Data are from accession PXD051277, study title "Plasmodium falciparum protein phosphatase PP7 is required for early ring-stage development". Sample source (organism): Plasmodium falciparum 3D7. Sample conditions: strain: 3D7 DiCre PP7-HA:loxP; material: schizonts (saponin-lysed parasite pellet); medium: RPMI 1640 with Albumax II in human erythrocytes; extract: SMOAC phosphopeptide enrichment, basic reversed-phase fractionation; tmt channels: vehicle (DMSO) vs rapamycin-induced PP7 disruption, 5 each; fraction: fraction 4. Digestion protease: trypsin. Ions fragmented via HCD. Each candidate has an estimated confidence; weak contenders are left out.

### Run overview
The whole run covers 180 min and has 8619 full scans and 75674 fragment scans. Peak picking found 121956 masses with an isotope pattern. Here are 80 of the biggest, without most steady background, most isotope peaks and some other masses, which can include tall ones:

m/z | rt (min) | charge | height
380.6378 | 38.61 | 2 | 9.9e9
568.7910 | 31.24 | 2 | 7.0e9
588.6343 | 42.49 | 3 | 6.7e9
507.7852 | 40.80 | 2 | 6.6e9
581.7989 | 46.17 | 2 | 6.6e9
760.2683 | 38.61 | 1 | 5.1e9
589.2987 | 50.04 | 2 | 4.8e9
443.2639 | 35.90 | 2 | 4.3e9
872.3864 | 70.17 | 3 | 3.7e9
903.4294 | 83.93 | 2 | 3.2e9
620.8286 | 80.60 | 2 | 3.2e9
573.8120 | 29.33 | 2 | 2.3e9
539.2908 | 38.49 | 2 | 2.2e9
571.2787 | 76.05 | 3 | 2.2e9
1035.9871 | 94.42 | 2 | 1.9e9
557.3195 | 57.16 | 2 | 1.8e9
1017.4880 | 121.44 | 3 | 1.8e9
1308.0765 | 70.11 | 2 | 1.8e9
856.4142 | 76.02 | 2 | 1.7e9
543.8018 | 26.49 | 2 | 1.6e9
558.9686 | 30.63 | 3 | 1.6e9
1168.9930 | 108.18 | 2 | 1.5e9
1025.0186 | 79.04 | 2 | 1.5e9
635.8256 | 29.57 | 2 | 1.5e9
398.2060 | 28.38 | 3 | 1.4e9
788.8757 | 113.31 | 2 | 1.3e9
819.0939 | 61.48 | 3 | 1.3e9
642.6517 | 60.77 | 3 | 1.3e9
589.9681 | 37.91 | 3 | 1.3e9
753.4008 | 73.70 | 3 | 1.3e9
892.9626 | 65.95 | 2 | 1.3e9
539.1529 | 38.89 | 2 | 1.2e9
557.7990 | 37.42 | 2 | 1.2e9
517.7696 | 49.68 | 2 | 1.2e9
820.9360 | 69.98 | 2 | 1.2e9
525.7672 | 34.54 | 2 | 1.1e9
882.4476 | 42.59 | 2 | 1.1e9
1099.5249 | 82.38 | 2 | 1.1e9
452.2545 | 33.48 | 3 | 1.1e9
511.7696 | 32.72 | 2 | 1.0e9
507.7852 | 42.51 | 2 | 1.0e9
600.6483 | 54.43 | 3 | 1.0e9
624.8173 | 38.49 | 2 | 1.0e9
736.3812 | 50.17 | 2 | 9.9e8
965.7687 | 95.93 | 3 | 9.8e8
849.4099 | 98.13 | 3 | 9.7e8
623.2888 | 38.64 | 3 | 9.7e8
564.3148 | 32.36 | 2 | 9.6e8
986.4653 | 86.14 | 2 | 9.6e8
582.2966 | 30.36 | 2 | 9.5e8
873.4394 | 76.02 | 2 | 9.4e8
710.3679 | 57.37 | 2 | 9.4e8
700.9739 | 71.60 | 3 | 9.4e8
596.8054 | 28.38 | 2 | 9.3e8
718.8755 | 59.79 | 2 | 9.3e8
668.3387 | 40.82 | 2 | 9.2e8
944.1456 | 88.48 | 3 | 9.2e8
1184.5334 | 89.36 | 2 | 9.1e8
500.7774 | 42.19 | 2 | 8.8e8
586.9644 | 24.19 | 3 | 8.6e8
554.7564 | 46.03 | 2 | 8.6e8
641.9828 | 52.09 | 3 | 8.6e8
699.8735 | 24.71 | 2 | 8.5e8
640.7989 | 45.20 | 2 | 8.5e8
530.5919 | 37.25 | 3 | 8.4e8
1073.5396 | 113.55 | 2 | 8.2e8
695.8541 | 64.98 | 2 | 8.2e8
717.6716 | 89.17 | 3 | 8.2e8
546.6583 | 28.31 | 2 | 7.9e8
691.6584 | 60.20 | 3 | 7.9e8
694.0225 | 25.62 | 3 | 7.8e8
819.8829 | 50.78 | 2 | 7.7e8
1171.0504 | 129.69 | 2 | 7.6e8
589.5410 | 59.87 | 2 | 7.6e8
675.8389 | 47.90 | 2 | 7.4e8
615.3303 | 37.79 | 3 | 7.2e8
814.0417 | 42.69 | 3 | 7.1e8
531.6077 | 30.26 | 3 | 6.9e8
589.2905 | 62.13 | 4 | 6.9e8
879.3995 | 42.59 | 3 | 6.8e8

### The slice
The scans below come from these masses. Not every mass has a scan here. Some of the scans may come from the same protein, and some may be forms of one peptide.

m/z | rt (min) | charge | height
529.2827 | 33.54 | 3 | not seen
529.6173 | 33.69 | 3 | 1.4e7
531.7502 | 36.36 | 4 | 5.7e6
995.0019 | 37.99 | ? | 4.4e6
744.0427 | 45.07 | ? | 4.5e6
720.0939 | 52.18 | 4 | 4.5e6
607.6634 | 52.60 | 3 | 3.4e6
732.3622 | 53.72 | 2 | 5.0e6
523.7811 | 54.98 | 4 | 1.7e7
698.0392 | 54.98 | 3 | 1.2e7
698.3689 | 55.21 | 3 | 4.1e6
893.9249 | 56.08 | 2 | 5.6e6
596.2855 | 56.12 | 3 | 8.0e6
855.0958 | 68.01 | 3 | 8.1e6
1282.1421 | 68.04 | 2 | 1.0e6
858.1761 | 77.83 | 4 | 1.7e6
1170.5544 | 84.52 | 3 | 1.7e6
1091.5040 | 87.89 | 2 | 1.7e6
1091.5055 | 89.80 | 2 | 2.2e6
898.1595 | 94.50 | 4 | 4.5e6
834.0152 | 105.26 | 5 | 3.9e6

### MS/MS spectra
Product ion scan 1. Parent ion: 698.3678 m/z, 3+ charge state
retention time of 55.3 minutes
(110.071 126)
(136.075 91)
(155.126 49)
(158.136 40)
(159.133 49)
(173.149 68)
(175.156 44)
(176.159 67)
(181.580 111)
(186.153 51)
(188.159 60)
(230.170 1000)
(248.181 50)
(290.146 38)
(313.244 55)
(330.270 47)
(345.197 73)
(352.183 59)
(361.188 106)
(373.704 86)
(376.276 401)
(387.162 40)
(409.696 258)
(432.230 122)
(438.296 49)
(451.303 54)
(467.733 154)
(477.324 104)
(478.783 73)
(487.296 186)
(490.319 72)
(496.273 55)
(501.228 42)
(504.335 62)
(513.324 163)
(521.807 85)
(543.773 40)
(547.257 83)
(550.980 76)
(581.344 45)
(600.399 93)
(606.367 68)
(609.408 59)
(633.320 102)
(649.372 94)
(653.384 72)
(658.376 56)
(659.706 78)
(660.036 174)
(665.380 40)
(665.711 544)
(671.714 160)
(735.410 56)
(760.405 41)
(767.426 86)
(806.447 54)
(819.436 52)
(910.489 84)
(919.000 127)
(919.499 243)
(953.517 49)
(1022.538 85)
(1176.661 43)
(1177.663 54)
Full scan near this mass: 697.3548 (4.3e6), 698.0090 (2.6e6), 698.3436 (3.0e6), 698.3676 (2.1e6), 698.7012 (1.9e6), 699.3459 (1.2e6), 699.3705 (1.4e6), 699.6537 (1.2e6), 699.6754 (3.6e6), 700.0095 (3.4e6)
Assignments: y1 +K[+229.1629] = 376.276 | y2 +T = 477.324 | y3 +E = 606.367 | y4 +E = 735.410 | y5 +A = 806.447 | y6 +F = 953.517 | b1 +[+229.1629]-D = 345.197 | b4^2 +RK[+229.1629]N[+0.9840] = 487.296 | y7-H3PO4 = 1022.538 | b4-NH3^2 = 478.783 | b5-H3PO4^2 = 521.807 | p-H3PO4^3 = 665.711 | whole tag = 230.170
Call: [+229.1629]-DRK[+229.1629]N[+0.9840]S[+79.9663]FAEETK[+229.1629]
Conf.: 90%
From: RanBD1 domain-containing protein (PF3D7_0404300, Q8I1Y6)

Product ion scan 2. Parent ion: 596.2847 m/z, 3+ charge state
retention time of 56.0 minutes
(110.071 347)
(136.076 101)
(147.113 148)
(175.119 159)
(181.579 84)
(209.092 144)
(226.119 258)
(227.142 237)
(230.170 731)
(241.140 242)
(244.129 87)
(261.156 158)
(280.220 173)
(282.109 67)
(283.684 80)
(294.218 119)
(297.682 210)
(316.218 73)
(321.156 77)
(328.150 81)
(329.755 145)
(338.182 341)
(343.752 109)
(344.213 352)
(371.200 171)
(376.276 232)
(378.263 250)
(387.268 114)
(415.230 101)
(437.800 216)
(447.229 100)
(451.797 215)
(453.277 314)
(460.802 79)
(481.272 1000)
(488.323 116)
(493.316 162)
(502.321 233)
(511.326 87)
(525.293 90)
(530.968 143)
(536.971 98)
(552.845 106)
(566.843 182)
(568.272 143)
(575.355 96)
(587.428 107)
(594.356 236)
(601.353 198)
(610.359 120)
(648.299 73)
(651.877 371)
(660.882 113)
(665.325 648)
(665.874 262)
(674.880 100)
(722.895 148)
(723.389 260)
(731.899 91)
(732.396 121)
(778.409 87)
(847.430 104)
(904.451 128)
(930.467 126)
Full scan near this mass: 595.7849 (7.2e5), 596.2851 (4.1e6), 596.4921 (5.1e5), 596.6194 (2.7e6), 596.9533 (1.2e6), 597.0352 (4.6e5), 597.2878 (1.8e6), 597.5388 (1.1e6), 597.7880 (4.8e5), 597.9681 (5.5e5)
Assignments: y1 +R = 175.119 | y2 +Y = 338.182 | y4 +TE = 568.272 | y5 +P = 665.325 | y6 +L = 778.409 | b1 +[+229.1629]-N = 344.213 | b2 +H = 481.272 | b2^2 = 241.140 | b3 +L = 594.356 | b3^2 = 297.682 | b4^2 +M[+15.9949] = 371.200 | y2-NH3 = 321.156 | y5-NH3 = 648.299 | y7-H3PO4 = 847.430 | a1 = 316.218 | a2 = 453.277 | int(PTE) = 328.150 | immonium H = 110.071 | immonium Y = 136.076 | whole tag = 230.170
Call: [+229.1629]-NHLM[+15.9949]TS[+79.9663]LPTEYR
Conf.: 90%
Lower-ranked matches: [+229.1629]-NHLM[+15.9949]T[+79.9663]SLPTEYR (confidence 10%)
From: non-specific serine/threonine protein kinase (PF3D7_0317200, O77385)

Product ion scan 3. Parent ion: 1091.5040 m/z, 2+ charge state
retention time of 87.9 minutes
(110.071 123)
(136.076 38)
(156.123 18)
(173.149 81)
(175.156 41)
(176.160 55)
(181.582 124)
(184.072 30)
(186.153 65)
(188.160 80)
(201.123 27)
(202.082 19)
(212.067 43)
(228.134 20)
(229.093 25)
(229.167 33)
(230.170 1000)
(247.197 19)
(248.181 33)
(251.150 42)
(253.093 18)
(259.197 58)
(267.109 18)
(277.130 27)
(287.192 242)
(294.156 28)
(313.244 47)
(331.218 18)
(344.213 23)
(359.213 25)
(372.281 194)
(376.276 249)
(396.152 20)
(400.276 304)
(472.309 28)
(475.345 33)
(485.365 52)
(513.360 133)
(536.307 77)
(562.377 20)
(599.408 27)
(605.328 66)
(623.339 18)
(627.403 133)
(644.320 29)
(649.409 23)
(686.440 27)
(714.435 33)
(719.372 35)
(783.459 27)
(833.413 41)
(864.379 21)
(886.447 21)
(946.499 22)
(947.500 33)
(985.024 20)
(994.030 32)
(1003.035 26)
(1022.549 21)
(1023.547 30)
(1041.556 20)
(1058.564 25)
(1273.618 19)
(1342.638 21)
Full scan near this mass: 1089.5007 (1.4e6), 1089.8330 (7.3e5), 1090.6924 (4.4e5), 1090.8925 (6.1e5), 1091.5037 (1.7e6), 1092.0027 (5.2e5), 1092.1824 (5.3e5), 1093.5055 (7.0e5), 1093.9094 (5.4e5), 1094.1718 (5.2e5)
Assignments: y1 +K[+229.1629] = 376.276 | y2 +C[+57.0215] = 536.307 | b1 +[+229.1629]-G = 287.192 | b2 +L = 400.276 | b3 +I = 513.360 | b4 +N = 627.403 | b5 +S = 714.435 | y3-H3PO4 = 605.328 | y4-H3PO4 = 719.372 | y5-H3PO4 = 833.413 | y6-H3PO4 = 946.499 | b6-H3PO4 = 783.459 | a1 = 259.197 | a2 = 372.281 | a3 = 485.365 | a4 = 599.408 | a5 = 686.440 | whole tag = 230.170
Call: [+229.1629]-GLINSS[+79.9663]QEINNS[+79.9663]C[+57.0215]K[+229.1629]
Conf.: 95%
From: non-specific serine/threonine protein kinase (PF3D7_0317200, O77385)

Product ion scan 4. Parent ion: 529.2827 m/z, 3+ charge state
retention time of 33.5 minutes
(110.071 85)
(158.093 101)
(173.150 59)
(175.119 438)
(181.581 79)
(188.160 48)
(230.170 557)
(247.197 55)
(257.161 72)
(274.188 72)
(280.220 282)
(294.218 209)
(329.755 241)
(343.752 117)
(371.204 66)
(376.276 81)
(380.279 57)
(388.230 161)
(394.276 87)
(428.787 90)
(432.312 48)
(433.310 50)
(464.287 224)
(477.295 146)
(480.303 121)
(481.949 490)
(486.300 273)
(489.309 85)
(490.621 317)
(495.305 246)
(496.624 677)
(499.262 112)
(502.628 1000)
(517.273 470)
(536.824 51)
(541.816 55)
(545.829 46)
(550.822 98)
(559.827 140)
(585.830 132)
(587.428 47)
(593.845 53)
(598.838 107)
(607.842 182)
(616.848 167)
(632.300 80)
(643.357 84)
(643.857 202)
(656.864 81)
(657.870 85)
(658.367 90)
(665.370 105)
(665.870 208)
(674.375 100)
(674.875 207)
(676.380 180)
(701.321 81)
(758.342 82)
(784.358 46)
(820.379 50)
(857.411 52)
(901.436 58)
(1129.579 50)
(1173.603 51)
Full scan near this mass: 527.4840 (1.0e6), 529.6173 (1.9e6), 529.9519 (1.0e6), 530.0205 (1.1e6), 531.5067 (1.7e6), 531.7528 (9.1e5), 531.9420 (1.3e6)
Assignments: y1 +R = 175.119 | y2 +V = 274.188 | y3 +N = 388.230 | y4 +E = 517.273 | y5 +D = 632.300 | b1 +[+229.1629]-K[+229.1629] = 587.428 | b1^2 = 294.218 | b2^2 +V = 343.752 | b3^2 +T = 394.276 | y1-NH3 = 158.093 | y2-NH3 = 257.161 | y3-NH3 = 371.204 | y4-H2O = 499.262 | y6-H3PO4 = 701.321 | y8-H3PO4 = 901.436 | b4-H3PO4^2 = 428.787 | b5-H3PO4^2 = 486.300 | b6-H3PO4^2 = 550.822 | b7-H3PO4^2 = 607.842 | p-H3PO4^3 = 496.624 | whole tag = 230.170
Call: [+229.1629]-K[+229.1629]VTS[+79.9663]DENVR
Conf.: 98%
From: RanBD1 domain-containing protein (PF3D7_0404300, Q8I1Y6)

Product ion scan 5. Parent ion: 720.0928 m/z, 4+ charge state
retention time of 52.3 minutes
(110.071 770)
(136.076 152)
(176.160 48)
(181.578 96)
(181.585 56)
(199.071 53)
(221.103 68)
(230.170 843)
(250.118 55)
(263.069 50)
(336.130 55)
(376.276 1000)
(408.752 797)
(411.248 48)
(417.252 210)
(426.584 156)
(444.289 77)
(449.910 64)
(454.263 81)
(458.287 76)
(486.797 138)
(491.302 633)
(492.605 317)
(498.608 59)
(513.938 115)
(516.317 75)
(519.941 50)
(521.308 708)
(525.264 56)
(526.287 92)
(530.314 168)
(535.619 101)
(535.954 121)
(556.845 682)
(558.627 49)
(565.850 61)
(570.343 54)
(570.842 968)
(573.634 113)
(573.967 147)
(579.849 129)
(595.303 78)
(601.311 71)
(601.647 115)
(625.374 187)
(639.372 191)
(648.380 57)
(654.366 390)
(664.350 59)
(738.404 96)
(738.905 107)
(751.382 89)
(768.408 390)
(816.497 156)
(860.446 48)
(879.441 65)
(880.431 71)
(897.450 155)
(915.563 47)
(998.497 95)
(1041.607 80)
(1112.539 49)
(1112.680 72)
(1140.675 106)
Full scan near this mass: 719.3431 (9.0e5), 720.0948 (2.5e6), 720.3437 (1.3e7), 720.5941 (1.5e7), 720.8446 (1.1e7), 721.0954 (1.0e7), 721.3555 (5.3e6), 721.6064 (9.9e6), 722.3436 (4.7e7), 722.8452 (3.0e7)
Assignments: none
Call: unknown

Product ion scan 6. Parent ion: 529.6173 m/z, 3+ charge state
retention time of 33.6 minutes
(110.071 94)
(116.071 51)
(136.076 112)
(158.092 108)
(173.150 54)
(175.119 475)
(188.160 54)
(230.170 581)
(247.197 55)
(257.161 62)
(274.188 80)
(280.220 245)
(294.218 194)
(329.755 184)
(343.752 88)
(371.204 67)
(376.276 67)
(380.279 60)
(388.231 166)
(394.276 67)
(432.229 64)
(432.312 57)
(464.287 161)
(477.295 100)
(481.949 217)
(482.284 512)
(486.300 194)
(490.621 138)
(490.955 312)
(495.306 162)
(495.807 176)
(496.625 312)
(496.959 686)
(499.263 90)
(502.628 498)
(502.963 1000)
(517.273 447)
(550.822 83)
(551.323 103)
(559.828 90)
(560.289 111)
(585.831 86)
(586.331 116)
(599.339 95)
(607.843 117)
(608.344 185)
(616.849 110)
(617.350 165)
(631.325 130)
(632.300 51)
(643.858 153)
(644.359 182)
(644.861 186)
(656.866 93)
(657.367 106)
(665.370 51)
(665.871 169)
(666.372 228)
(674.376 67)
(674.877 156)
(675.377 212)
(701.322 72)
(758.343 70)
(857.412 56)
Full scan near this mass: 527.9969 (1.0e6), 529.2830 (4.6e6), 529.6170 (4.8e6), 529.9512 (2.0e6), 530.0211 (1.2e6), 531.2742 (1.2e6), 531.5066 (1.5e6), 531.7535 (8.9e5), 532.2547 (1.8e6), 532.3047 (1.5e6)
Assignments: y1 +R = 175.119 | y2 +V = 274.188 | y3 +N = 388.231 | y4 +E = 517.273 | y5 +D = 632.300 | b1^2 +[+229.1629]-K[+229.1629] = 294.218 | b2^2 +V = 343.752 | b3^2 +T = 394.276 | y1-NH3 = 158.092 | y2-NH3 = 257.161 | y3-NH3 = 371.204 | y4-H2O = 499.263 | y6-H3PO4 = 701.322 | b5-H3PO4^2 = 486.300 | b6-H3PO4^2 = 550.822 | b7-H3PO4^2 = 607.843 | p-H3PO4^3 = 496.625 | whole tag = 230.170 | p-H3PO4^3 M+1 = 496.959 | b6-H3PO4^2 M+1 = 551.323 | b7-H3PO4^2 M+1 = 608.344
Call: [+229.1629]-K[+229.1629]VTS[+79.9663]DENVR picked at isotope +1
Conf.: 95%
From: RanBD1 domain-containing protein (PF3D7_0404300, Q8I1Y6)

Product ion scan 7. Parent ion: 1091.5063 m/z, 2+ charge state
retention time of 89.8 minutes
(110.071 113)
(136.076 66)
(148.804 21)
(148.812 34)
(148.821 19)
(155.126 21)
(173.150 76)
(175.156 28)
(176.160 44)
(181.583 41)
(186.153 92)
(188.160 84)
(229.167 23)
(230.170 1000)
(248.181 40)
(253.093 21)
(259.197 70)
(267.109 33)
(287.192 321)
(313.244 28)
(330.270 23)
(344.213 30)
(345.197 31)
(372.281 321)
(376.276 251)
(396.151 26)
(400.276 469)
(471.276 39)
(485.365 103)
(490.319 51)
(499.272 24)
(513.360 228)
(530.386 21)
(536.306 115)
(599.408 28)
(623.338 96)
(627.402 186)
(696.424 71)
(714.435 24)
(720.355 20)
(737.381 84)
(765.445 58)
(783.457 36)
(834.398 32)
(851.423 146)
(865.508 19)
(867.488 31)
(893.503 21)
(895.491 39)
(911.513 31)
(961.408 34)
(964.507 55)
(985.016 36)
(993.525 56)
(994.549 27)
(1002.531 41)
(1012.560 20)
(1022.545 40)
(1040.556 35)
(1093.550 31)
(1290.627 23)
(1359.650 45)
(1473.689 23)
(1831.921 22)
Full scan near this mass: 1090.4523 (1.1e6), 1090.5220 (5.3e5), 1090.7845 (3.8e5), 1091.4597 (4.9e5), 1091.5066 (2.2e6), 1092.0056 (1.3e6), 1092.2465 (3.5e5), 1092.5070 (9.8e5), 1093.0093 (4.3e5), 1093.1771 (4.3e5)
Same precursor as scan 3, but 2 min later. A modification may sit on another residue here, which would move the fragments between the two sites. Shared peaks include scan 3's b1, b2, b3, b4, y1 and y2.
Assignments: y1 +K[+229.1629] = 376.276 | y2 +C[+57.0215] = 536.306 | y3 +S = 623.338 | y4 +N = 737.381 | y5 +N = 851.423 | y6 +I = 964.507 | y7 +E = 1093.550 | b1 +[+229.1629]-G = 287.192 | b2 +L = 400.276 | b3 +I = 513.360 | b4 +N = 627.402 | b6 +S[+79.9663]S[+79.9663] = 961.408 | y4-NH3 = 720.355 | y5-NH3 = 834.398 | y9-H3PO4 = 1290.627 | b5-H3PO4 = 696.424 | a1 = 259.197 | a2 = 372.281 | a3 = 485.365 | a4 = 599.408 | whole tag = 230.170
Call: [+229.1629]-GLINS[+79.9663]S[+79.9663]QEINNSC[+57.0215]K[+229.1629]
Conf.: 99%
From: non-specific serine/threonine protein kinase (PF3D7_0317200, O77385)

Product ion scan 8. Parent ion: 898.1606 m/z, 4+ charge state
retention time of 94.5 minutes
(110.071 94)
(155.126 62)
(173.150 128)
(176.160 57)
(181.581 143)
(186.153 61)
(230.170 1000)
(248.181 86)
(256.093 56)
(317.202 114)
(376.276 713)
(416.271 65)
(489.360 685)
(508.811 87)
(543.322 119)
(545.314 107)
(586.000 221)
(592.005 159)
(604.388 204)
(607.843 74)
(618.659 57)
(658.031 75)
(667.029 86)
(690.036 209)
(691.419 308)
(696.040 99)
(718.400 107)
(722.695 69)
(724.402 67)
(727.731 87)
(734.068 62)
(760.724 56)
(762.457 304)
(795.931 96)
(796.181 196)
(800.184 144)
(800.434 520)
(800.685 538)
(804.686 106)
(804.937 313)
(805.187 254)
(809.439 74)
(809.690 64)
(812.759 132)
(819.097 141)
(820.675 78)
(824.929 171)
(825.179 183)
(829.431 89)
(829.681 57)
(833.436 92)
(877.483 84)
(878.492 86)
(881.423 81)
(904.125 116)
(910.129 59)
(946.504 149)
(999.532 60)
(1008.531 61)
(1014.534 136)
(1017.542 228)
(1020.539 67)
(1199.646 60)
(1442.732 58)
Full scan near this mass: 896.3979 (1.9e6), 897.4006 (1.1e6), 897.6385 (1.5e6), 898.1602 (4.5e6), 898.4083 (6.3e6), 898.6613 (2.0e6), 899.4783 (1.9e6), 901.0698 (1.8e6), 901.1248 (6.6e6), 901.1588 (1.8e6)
Assignments: y1 +K[+229.1629] = 376.276 | y2 +I = 489.360 | y3 +D = 604.388 | y4 +S = 691.419 | y5 +A = 762.457 | y6 +D = 877.483 | b1 +[+229.1629]-S = 317.202 | b2 +V = 416.271 | b3 +E = 545.314 | b5^2 +NK[+229.1629] = 508.811 | y7-H3PO4 = 946.504 | y8-H3PO4 = 1017.542 | b6-H3PO4^2 = 543.322 | b7-H3PO4^2 = 607.843 | whole tag = 230.170 | y6 M+1 = 878.492
Call: [+229.1629]-SVENK[+229.1629]S[+79.9663]EK[+229.1629]S[+79.9663]DNES[+79.9663]IAS[+79.9663]DASDIK[+229.1629]
Conf.: 98%
From: RanBD1 domain-containing protein (PF3D7_0404300, Q8I1Y6)

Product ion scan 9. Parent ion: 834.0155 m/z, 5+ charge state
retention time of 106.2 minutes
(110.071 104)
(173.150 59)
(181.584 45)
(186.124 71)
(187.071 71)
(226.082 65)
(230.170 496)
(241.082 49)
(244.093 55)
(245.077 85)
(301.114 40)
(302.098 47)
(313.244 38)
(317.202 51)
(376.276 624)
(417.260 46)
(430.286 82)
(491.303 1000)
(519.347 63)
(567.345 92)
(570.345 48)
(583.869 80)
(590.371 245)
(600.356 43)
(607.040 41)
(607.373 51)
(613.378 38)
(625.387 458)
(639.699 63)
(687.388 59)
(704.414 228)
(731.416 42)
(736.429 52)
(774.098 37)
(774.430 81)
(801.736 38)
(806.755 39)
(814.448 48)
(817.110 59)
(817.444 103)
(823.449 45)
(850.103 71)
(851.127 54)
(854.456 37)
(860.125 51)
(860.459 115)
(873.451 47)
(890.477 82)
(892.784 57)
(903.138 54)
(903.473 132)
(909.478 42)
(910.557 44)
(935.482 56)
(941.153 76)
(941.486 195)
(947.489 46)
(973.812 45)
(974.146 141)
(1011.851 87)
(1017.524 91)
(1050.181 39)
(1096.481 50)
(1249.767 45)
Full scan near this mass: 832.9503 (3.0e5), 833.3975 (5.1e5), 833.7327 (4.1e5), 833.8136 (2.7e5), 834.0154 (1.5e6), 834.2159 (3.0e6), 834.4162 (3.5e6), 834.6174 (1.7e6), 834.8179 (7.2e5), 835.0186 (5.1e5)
Assignments: y1 +K[+229.1629] = 376.276 | y2 +D = 491.303 | y3 +V = 590.371 | y4 +N = 704.414 | y6 +GE = 890.477 | b1 +[+229.1629]-S = 317.202 | b2 +L = 430.286 | b3 +H = 567.345 | b5^2 +LK[+229.1629] = 519.347 | b6^2 +E = 583.869 | b10^3 = 639.699 | b14^3 = 806.755 | b16^3 +EE = 892.784 | b18^3 +EN = 973.812 | y4-NH3 = 687.388 | y6-NH3 = 873.451 | b7-H3PO4 = 1249.767 | b7-H3PO4^2 = 625.387 | int(EG) = 187.071 | int(EN-H2O) = 226.082 | int(EN) = 244.093 | int(DE) = 245.077 | int(GEN) = 301.114 | int(DEG) = 302.098 | int(PK[+229.1629]D) = 570.345 | immonium H = 110.071 | whole tag = 230.170 | b18^3 M+1 = 974.146
Call: [+229.1629]-SLHLK[+229.1629]ET[+79.9663]PK[+229.1629]DENEEEEENLDEGENVDK[+229.1629]
Conf.: 99%
From: RanBD1 domain-containing protein (PF3D7_0404300, Q8I1Y6)

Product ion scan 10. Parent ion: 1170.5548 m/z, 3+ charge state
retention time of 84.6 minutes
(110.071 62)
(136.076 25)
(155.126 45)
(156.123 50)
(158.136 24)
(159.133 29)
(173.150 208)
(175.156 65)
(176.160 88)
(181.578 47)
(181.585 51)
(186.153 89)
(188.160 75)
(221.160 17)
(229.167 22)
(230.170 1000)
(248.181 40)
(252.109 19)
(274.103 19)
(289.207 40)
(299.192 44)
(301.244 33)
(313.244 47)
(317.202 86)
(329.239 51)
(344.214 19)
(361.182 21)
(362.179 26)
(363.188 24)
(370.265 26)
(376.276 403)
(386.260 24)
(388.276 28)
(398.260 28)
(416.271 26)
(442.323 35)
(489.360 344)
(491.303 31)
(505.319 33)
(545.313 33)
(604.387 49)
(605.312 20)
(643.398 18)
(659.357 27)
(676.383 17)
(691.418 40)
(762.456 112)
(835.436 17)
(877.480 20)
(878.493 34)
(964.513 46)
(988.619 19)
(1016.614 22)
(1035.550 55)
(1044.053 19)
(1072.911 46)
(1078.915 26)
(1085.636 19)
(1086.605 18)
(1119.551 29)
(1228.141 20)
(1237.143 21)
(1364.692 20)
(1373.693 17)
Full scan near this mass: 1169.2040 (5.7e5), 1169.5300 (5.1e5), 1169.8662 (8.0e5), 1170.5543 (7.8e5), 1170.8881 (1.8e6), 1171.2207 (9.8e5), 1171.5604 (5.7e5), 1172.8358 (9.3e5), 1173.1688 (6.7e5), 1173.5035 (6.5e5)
Against scan 8, this peptide measures about 79.97 Da lighter. Recurring here: scan 8's b2, b3, y1, y2, y3, y4, y5 and y6.
Assignments: y1 +K[+229.1629] = 376.276 | y2 +I = 489.360 | y3 +D = 604.387 | y4 +S = 691.418 | y5 +A = 762.456 | y6 +D = 877.480 | y7 +S = 964.513 | y8 +A = 1035.550 | b1 +[+229.1629]-S = 317.202 | b2 +V = 416.271 | b3 +E = 545.313 | b4 +N = 659.357 | b5 +K[+229.1629] = 1016.614 | b2-H2O = 398.260 | b6-H3PO4 = 1085.636 | a1 = 289.207 | a2 = 388.276 | a5 = 988.619 | int(ASD) = 274.103 | whole tag = 230.170
Call: [+229.1629]-SVENK[+229.1629]S[+79.9663]EK[+229.1629]S[+79.9663]DNES[+79.9663]IASDASDIK[+229.1629]
Conf.: 95%
From: RanBD1 domain-containing protein (PF3D7_0404300, Q8I1Y6)

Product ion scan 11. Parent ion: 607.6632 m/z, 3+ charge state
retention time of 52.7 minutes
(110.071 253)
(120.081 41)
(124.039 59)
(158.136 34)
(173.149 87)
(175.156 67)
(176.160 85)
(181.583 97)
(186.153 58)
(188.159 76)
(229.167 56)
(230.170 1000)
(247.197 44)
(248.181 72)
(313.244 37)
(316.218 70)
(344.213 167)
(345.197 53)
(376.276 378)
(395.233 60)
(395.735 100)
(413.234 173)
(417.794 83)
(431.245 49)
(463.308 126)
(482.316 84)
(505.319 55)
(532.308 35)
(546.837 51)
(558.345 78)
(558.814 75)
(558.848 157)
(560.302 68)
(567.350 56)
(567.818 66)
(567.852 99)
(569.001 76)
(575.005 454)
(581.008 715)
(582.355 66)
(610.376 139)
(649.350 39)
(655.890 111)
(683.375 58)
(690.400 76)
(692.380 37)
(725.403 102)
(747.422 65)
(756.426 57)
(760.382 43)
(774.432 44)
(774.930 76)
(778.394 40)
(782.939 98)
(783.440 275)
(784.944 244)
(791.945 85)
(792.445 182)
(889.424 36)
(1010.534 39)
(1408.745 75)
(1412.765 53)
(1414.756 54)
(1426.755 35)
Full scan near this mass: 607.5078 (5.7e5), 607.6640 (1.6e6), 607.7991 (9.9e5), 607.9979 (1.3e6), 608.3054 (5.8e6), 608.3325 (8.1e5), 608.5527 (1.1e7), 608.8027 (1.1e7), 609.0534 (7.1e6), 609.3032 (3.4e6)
Assignments: y1 +K[+229.1629] = 376.276 | y3^2 +TK[+229.1629] = 417.794 | y4^2 +E = 482.316 | y5^2 +E = 546.837 | y6^2 +A = 582.355 | y7^2 +F = 655.890 | b1 +[+229.1629]-N = 344.213 | y8-H3PO4^2 = 690.400 | b2-H3PO4 = 413.234 | b3-H3PO4 = 560.302 | b5-H3PO4 = 760.382 | b6-H3PO4 = 889.424 | a1 = 316.218 | p-H3PO4^3 = 575.005 | immonium F = 120.081 | whole tag = 230.170
Call: [+229.1629]-NS[+79.9663]FAEETK[+229.1629]K[+229.1629]
Conf.: 99%
From: RanBD1 domain-containing protein (PF3D7_0404300, Q8I1Y6)

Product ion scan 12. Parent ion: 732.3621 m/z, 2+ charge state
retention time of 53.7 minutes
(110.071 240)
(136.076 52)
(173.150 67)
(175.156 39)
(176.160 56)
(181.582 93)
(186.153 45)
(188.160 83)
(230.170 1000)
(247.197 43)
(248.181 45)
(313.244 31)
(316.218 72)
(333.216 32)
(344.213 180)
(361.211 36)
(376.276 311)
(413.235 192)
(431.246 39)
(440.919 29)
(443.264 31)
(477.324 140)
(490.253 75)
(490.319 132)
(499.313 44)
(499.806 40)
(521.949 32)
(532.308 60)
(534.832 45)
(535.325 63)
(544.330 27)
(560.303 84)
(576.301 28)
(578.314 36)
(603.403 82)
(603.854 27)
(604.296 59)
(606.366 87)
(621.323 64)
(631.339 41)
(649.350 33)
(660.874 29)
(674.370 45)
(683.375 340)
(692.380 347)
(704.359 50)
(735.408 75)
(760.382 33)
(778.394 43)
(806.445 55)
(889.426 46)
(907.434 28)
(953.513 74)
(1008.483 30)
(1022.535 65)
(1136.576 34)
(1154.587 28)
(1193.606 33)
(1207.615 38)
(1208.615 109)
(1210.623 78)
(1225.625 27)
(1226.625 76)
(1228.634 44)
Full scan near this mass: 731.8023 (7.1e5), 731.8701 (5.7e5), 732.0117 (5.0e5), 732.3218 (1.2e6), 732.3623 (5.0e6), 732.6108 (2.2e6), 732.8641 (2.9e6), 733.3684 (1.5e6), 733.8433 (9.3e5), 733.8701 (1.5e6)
Against scan 1, this peptide measures about 629.37 Da lighter. Recurring here: that scan's y1, y2, y3, y4, y5 and y6.
Assignments: y1 +K[+229.1629] = 376.276 | y2 +T = 477.324 | y3 +E = 606.366 | y4 +E = 735.408 | y5 +A = 806.445 | y6 +F = 953.513 | b1 +[+229.1629]-N = 344.213 | y7-H3PO4 = 1022.535 | b2-H3PO4 = 413.235 | b3-H3PO4 = 560.303 | b4-H3PO4 = 631.339 | b5-H3PO4 = 760.382 | b6-H3PO4 = 889.426 | a1 = 316.218 | p-H3PO4^2 = 683.375 | whole tag = 230.170
Call: [+229.1629]-NS[+79.9663]FAEETK[+229.1629]
Conf.: 99%
From: RanBD1 domain-containing protein (PF3D7_0404300, Q8I1Y6)

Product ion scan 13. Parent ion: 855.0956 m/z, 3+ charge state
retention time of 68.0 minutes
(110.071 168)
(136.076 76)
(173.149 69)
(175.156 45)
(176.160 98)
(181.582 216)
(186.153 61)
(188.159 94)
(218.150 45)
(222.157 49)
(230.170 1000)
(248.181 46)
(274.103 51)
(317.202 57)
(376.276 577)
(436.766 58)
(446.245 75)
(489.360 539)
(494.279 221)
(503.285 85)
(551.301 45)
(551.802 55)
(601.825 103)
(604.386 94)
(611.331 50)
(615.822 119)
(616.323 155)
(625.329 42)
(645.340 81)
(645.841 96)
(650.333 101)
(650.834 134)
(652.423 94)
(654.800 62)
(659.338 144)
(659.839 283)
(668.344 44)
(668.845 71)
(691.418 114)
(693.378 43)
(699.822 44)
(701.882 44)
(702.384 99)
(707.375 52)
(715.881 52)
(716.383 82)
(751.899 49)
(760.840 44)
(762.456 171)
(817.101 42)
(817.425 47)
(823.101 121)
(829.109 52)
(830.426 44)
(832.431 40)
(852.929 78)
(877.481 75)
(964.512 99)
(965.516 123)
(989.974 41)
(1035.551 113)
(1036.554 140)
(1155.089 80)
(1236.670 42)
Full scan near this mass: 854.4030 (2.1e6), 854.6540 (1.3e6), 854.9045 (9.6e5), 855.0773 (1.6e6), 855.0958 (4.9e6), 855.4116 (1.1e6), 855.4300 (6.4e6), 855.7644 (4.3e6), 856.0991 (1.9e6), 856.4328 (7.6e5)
Relative to scan 10, this peptide measures about 946.38 Da lighter. Shared peaks include scan 10's y1, y2, y3, y4, y5, y6, y7 and y8.
Assignments: y1 +K[+229.1629] = 376.276 | y2 +I = 489.360 | y3 +D = 604.386 | y4 +S = 691.418 | y5 +A = 762.456 | y6 +D = 877.481 | y7 +S = 964.512 | y8 +A = 1035.551 | b1 +[+229.1629]-S = 317.202 | b2 +E = 446.245 | b4-H3PO4^2 = 436.766 | b5-H3PO4^2 = 494.279 | b6-H3PO4^2 = 551.301 | b7-H3PO4^2 = 615.822 | b8-H3PO4^2 = 659.338 | b9-H3PO4^2 = 715.881 | int(ASD) = 274.103 | whole tag = 230.170 | b6-H3PO4^2 M+1 = 551.802 | b7-H3PO4^2 M+1 = 616.323 | b9-H3PO4^2 M+1 = 716.383 | y8 M+1 = 1036.554
Call: [+229.1629]-SEK[+229.1629]S[+79.9663]DNESIASDASDIK[+229.1629]
Conf.: 99%
From: RanBD1 domain-containing protein (PF3D7_0404300, Q8I1Y6)

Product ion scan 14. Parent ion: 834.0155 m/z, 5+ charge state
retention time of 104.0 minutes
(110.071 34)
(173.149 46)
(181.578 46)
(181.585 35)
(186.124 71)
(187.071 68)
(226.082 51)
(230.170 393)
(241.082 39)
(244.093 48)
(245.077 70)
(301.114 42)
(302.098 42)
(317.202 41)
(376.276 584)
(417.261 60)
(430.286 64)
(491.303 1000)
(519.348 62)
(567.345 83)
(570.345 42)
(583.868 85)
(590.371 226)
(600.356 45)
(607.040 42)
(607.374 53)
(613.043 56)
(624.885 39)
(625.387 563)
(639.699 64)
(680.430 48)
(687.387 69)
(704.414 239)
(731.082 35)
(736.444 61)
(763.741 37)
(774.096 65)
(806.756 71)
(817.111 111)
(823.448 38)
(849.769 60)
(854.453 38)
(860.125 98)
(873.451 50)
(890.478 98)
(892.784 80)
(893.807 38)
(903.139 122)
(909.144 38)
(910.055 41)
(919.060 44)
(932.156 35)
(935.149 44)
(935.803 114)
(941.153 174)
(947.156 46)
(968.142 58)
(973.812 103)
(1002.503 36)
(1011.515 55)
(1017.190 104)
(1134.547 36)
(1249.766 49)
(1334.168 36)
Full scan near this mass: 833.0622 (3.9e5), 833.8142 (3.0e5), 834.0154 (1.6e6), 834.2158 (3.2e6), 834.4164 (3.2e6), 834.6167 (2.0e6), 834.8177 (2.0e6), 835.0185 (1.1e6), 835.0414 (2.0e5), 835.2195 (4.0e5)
Same precursor as scan 9, but 2 min earlier. The peaks in common include scan 9's b14^3, b16^3, b18^3, y1, y2, y3, y4 and y6.
Assignments: y1 +K[+229.1629] = 376.276 | y2 +D = 491.303 | y3 +V = 590.371 | y4 +N = 704.414 | y6 +GE = 890.478 | y8 +DE = 1134.547 | b1 +[+229.1629]-S = 317.202 | b2 +L = 430.286 | b3 +H = 567.345 | b4 +L = 680.430 | b5^2 +K[+229.1629] = 519.348 | b6^2 +E = 583.868 | b10^3 = 639.699 | b13^3 +ENE = 763.741 | b14^3 +E = 806.756 | b15^3 +E = 849.769 | b16^3 +E = 892.784 | b17^3 +E = 935.803 | b18^3 +N = 973.812 | b19^3 +L = 1011.515 | y4-NH3 = 687.387 | y6-NH3 = 873.451 | y7-NH3 = 1002.503 | b7-H3PO4 = 1249.766 | b7-H3PO4^2 = 625.387 | b10-H3PO4^2 = 910.055 | int(EG) = 187.071 | int(EN-H2O) = 226.082 | int(EN) = 244.093 | int(DE) = 245.077 | int(GEN) = 301.114 | int(DEG) = 302.098 | int(PK[+229.1629]D) = 570.345 | immonium H = 110.071 | whole tag = 230.170
Call: [+229.1629]-SLHLK[+229.1629]ET[+79.9663]PK[+229.1629]DENEEEEENLDEGENVDK[+229.1629]
Conf.: 99%
From: RanBD1 domain-containing protein (PF3D7_0404300, Q8I1Y6)

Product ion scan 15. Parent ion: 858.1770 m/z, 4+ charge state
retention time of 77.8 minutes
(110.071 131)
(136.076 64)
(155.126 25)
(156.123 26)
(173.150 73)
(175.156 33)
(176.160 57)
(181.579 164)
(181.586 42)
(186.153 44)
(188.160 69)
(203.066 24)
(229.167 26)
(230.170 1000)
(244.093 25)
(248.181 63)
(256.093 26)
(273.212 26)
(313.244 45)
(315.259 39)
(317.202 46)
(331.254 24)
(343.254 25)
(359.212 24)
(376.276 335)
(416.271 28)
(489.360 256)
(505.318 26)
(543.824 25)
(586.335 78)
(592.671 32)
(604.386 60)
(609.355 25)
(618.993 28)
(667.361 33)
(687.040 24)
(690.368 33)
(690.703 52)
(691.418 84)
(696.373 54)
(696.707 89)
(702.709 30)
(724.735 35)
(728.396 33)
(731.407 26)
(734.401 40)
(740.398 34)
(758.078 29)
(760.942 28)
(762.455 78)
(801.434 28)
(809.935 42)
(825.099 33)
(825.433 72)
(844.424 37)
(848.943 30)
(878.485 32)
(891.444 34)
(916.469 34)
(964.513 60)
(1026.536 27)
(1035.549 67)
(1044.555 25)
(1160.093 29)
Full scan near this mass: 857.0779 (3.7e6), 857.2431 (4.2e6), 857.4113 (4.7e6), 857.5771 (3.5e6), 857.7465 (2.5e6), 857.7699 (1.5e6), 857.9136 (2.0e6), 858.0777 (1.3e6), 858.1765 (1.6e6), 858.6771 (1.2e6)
Assignments: y1 +K[+229.1629] = 376.276 | y2 +I = 489.360 | y3 +D = 604.386 | y4 +S = 691.418 | y5 +A = 762.455 | y7 +SD = 964.513 | y8 +A = 1035.549 | b1 +[+229.1629]-S = 317.202 | b2 +V = 416.271 | whole tag = 230.170
Call: [+229.1629]-SVENK[+229.1629]S[+79.9663]EK[+229.1629]S[+79.9663]DNESIASDASDIK[+229.1629]
Conf.: 35%
Lower-ranked matches: [+229.1629]-SVENK[+229.1629]SEK[+229.1629]S[+79.9663]DNES[+79.9663]IASDASDIK[+229.1629] (confidence 30%); [+229.1629]-SVENK[+229.1629]S[+79.9663]EK[+229.1629]SDNES[+79.9663]IASDASDIK[+229.1629] (confidence 20%)
From: RanBD1 domain-containing protein (PF3D7_0404300, Q8I1Y6)

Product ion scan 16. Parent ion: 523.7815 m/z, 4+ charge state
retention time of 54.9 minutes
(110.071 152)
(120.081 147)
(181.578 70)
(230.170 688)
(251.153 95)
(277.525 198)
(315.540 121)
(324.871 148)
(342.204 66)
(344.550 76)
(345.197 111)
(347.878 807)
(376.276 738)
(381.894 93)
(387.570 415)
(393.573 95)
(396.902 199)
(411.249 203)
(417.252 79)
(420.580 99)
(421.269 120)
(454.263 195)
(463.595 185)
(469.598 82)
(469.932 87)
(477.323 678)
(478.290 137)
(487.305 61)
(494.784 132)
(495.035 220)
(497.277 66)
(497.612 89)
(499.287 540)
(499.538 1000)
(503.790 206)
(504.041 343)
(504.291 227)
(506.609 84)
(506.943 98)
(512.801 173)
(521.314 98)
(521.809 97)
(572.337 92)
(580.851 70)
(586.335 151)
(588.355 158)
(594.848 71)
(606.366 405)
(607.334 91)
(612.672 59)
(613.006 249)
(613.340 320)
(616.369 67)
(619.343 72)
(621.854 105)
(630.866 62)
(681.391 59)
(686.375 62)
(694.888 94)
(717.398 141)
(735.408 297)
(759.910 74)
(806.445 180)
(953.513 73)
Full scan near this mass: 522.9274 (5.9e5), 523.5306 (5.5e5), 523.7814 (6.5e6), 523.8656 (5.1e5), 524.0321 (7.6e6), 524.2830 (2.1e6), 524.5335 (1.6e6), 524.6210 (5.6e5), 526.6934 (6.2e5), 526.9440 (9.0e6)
Compared with scan 1, the neutral mass is about 0.98 Da lighter. The peaks in common include that scan's b1, y1, y2, y3, y4, y5 and y6.
Assignments: y1 +K[+229.1629] = 376.276 | y2 +T = 477.323 | y3 +E = 606.366 | y4 +E = 735.408 | y5 +A = 806.445 | y6 +F = 953.513 | b1 +[+229.1629]-D = 345.197 | b2^2 +R = 251.153 | b4^3 +K[+229.1629]N = 324.871 | y3-H2O = 588.355 | y4-H2O = 717.398 | b3-NH3^2 = 421.269 | b4-NH3^2 = 478.290 | b5-H3PO4^2 = 521.314 | b6-H3PO4^2 = 594.848 | b8-H3PO4^2 = 694.888 | p-H3PO4^4 = 499.287 | immonium F = 120.081 | whole tag = 230.170 | p-H3PO4^4 M+1 = 499.538
Call: [+229.1629]-DRK[+229.1629]NS[+79.9663]FAEETK[+229.1629]
Conf.: 99%
From: RanBD1 domain-containing protein (PF3D7_0404300, Q8I1Y6)

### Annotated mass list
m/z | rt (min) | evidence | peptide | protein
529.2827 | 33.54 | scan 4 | [+229.1629]-K[+229.1629]VTS[+79.9663]DENVR | RanBD1 domain-containing protein (Q8I1Y6)
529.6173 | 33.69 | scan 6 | [+229.1629]-K[+229.1629]VTS[+79.9663]DENVR picked at isotope +1 | RanBD1 domain-containing protein (Q8I1Y6)
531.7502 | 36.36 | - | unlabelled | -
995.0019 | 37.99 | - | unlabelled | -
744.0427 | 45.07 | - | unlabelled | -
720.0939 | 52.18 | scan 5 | unlabelled | -
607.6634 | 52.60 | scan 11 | [+229.1629]-NS[+79.9663]FAEETK[+229.1629]K[+229.1629] | RanBD1 domain-containing protein (Q8I1Y6)
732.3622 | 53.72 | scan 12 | [+229.1629]-NS[+79.9663]FAEETK[+229.1629] | RanBD1 domain-containing protein (Q8I1Y6)
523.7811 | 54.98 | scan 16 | [+229.1629]-DRK[+229.1629]NS[+79.9663]FAEETK[+229.1629] | RanBD1 domain-containing protein (Q8I1Y6)
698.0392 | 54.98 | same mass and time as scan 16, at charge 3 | [+229.1629]-DRK[+229.1629]NS[+79.9663]FAEETK[+229.1629] | RanBD1 domain-containing protein (Q8I1Y6)
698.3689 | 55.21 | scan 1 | [+229.1629]-DRK[+229.1629]N[+0.9840]S[+79.9663]FAEETK[+229.1629] | RanBD1 domain-containing protein (Q8I1Y6)
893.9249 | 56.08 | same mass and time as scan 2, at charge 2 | [+229.1629]-NHLM[+15.9949]TS[+79.9663]LPTEYR (site uncertain) | non-specific serine/threonine protein kinase (O77385)
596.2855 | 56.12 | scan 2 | [+229.1629]-NHLM[+15.9949]TS[+79.9663]LPTEYR (site uncertain) | non-specific serine/threonine protein kinase (O77385)
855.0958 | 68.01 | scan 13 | [+229.1629]-SEK[+229.1629]S[+79.9663]DNESIASDASDIK[+229.1629] | RanBD1 domain-containing protein (Q8I1Y6)
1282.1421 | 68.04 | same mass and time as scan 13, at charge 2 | [+229.1629]-SEK[+229.1629]S[+79.9663]DNESIASDASDIK[+229.1629] | RanBD1 domain-containing protein (Q8I1Y6)
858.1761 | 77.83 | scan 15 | [+229.1629]-SVENK[+229.1629]S[+79.9663]EK[+229.1629]S[+79.9663]DNESIASDASDIK[+229.1629] (site uncertain) | RanBD1 domain-containing protein (Q8I1Y6)
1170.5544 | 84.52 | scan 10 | [+229.1629]-SVENK[+229.1629]S[+79.9663]EK[+229.1629]S[+79.9663]DNES[+79.9663]IASDASDIK[+229.1629] | RanBD1 domain-containing protein (Q8I1Y6)
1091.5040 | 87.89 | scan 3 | [+229.1629]-GLINSS[+79.9663]QEINNS[+79.9663]C[+57.0215]K[+229.1629] | non-specific serine/threonine protein kinase (O77385)
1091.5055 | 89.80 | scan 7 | [+229.1629]-GLINS[+79.9663]S[+79.9663]QEINNSC[+57.0215]K[+229.1629] | non-specific serine/threonine protein kinase (O77385)
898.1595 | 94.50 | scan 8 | [+229.1629]-SVENK[+229.1629]S[+79.9663]EK[+229.1629]S[+79.9663]DNES[+79.9663]IAS[+79.9663]DASDIK[+229.1629] | RanBD1 domain-containing protein (Q8I1Y6)
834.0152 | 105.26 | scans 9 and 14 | [+229.1629]-SLHLK[+229.1629]ET[+79.9663]PK[+229.1629]DENEEEEENLDEGENVDK[+229.1629] | RanBD1 domain-containing protein (Q8I1Y6)

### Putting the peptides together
- Scans 1, 4, 6, 8, 9, 10, 11, 12, 13, 14, 15 and 16: 7 peptides of RanBD1 domain-containing protein (PF3D7_0404300, Q8I1Y6). These scans cover residues 95-106, 128-136, 397-423 and 426-447 of its 631 residues.
- Scans 2, 3 and 7: 2 peptides of non-specific serine/threonine protein kinase (PF3D7_0317200, O77385). These scans cover residues 430-443 and 491-502 of its 1553 residues.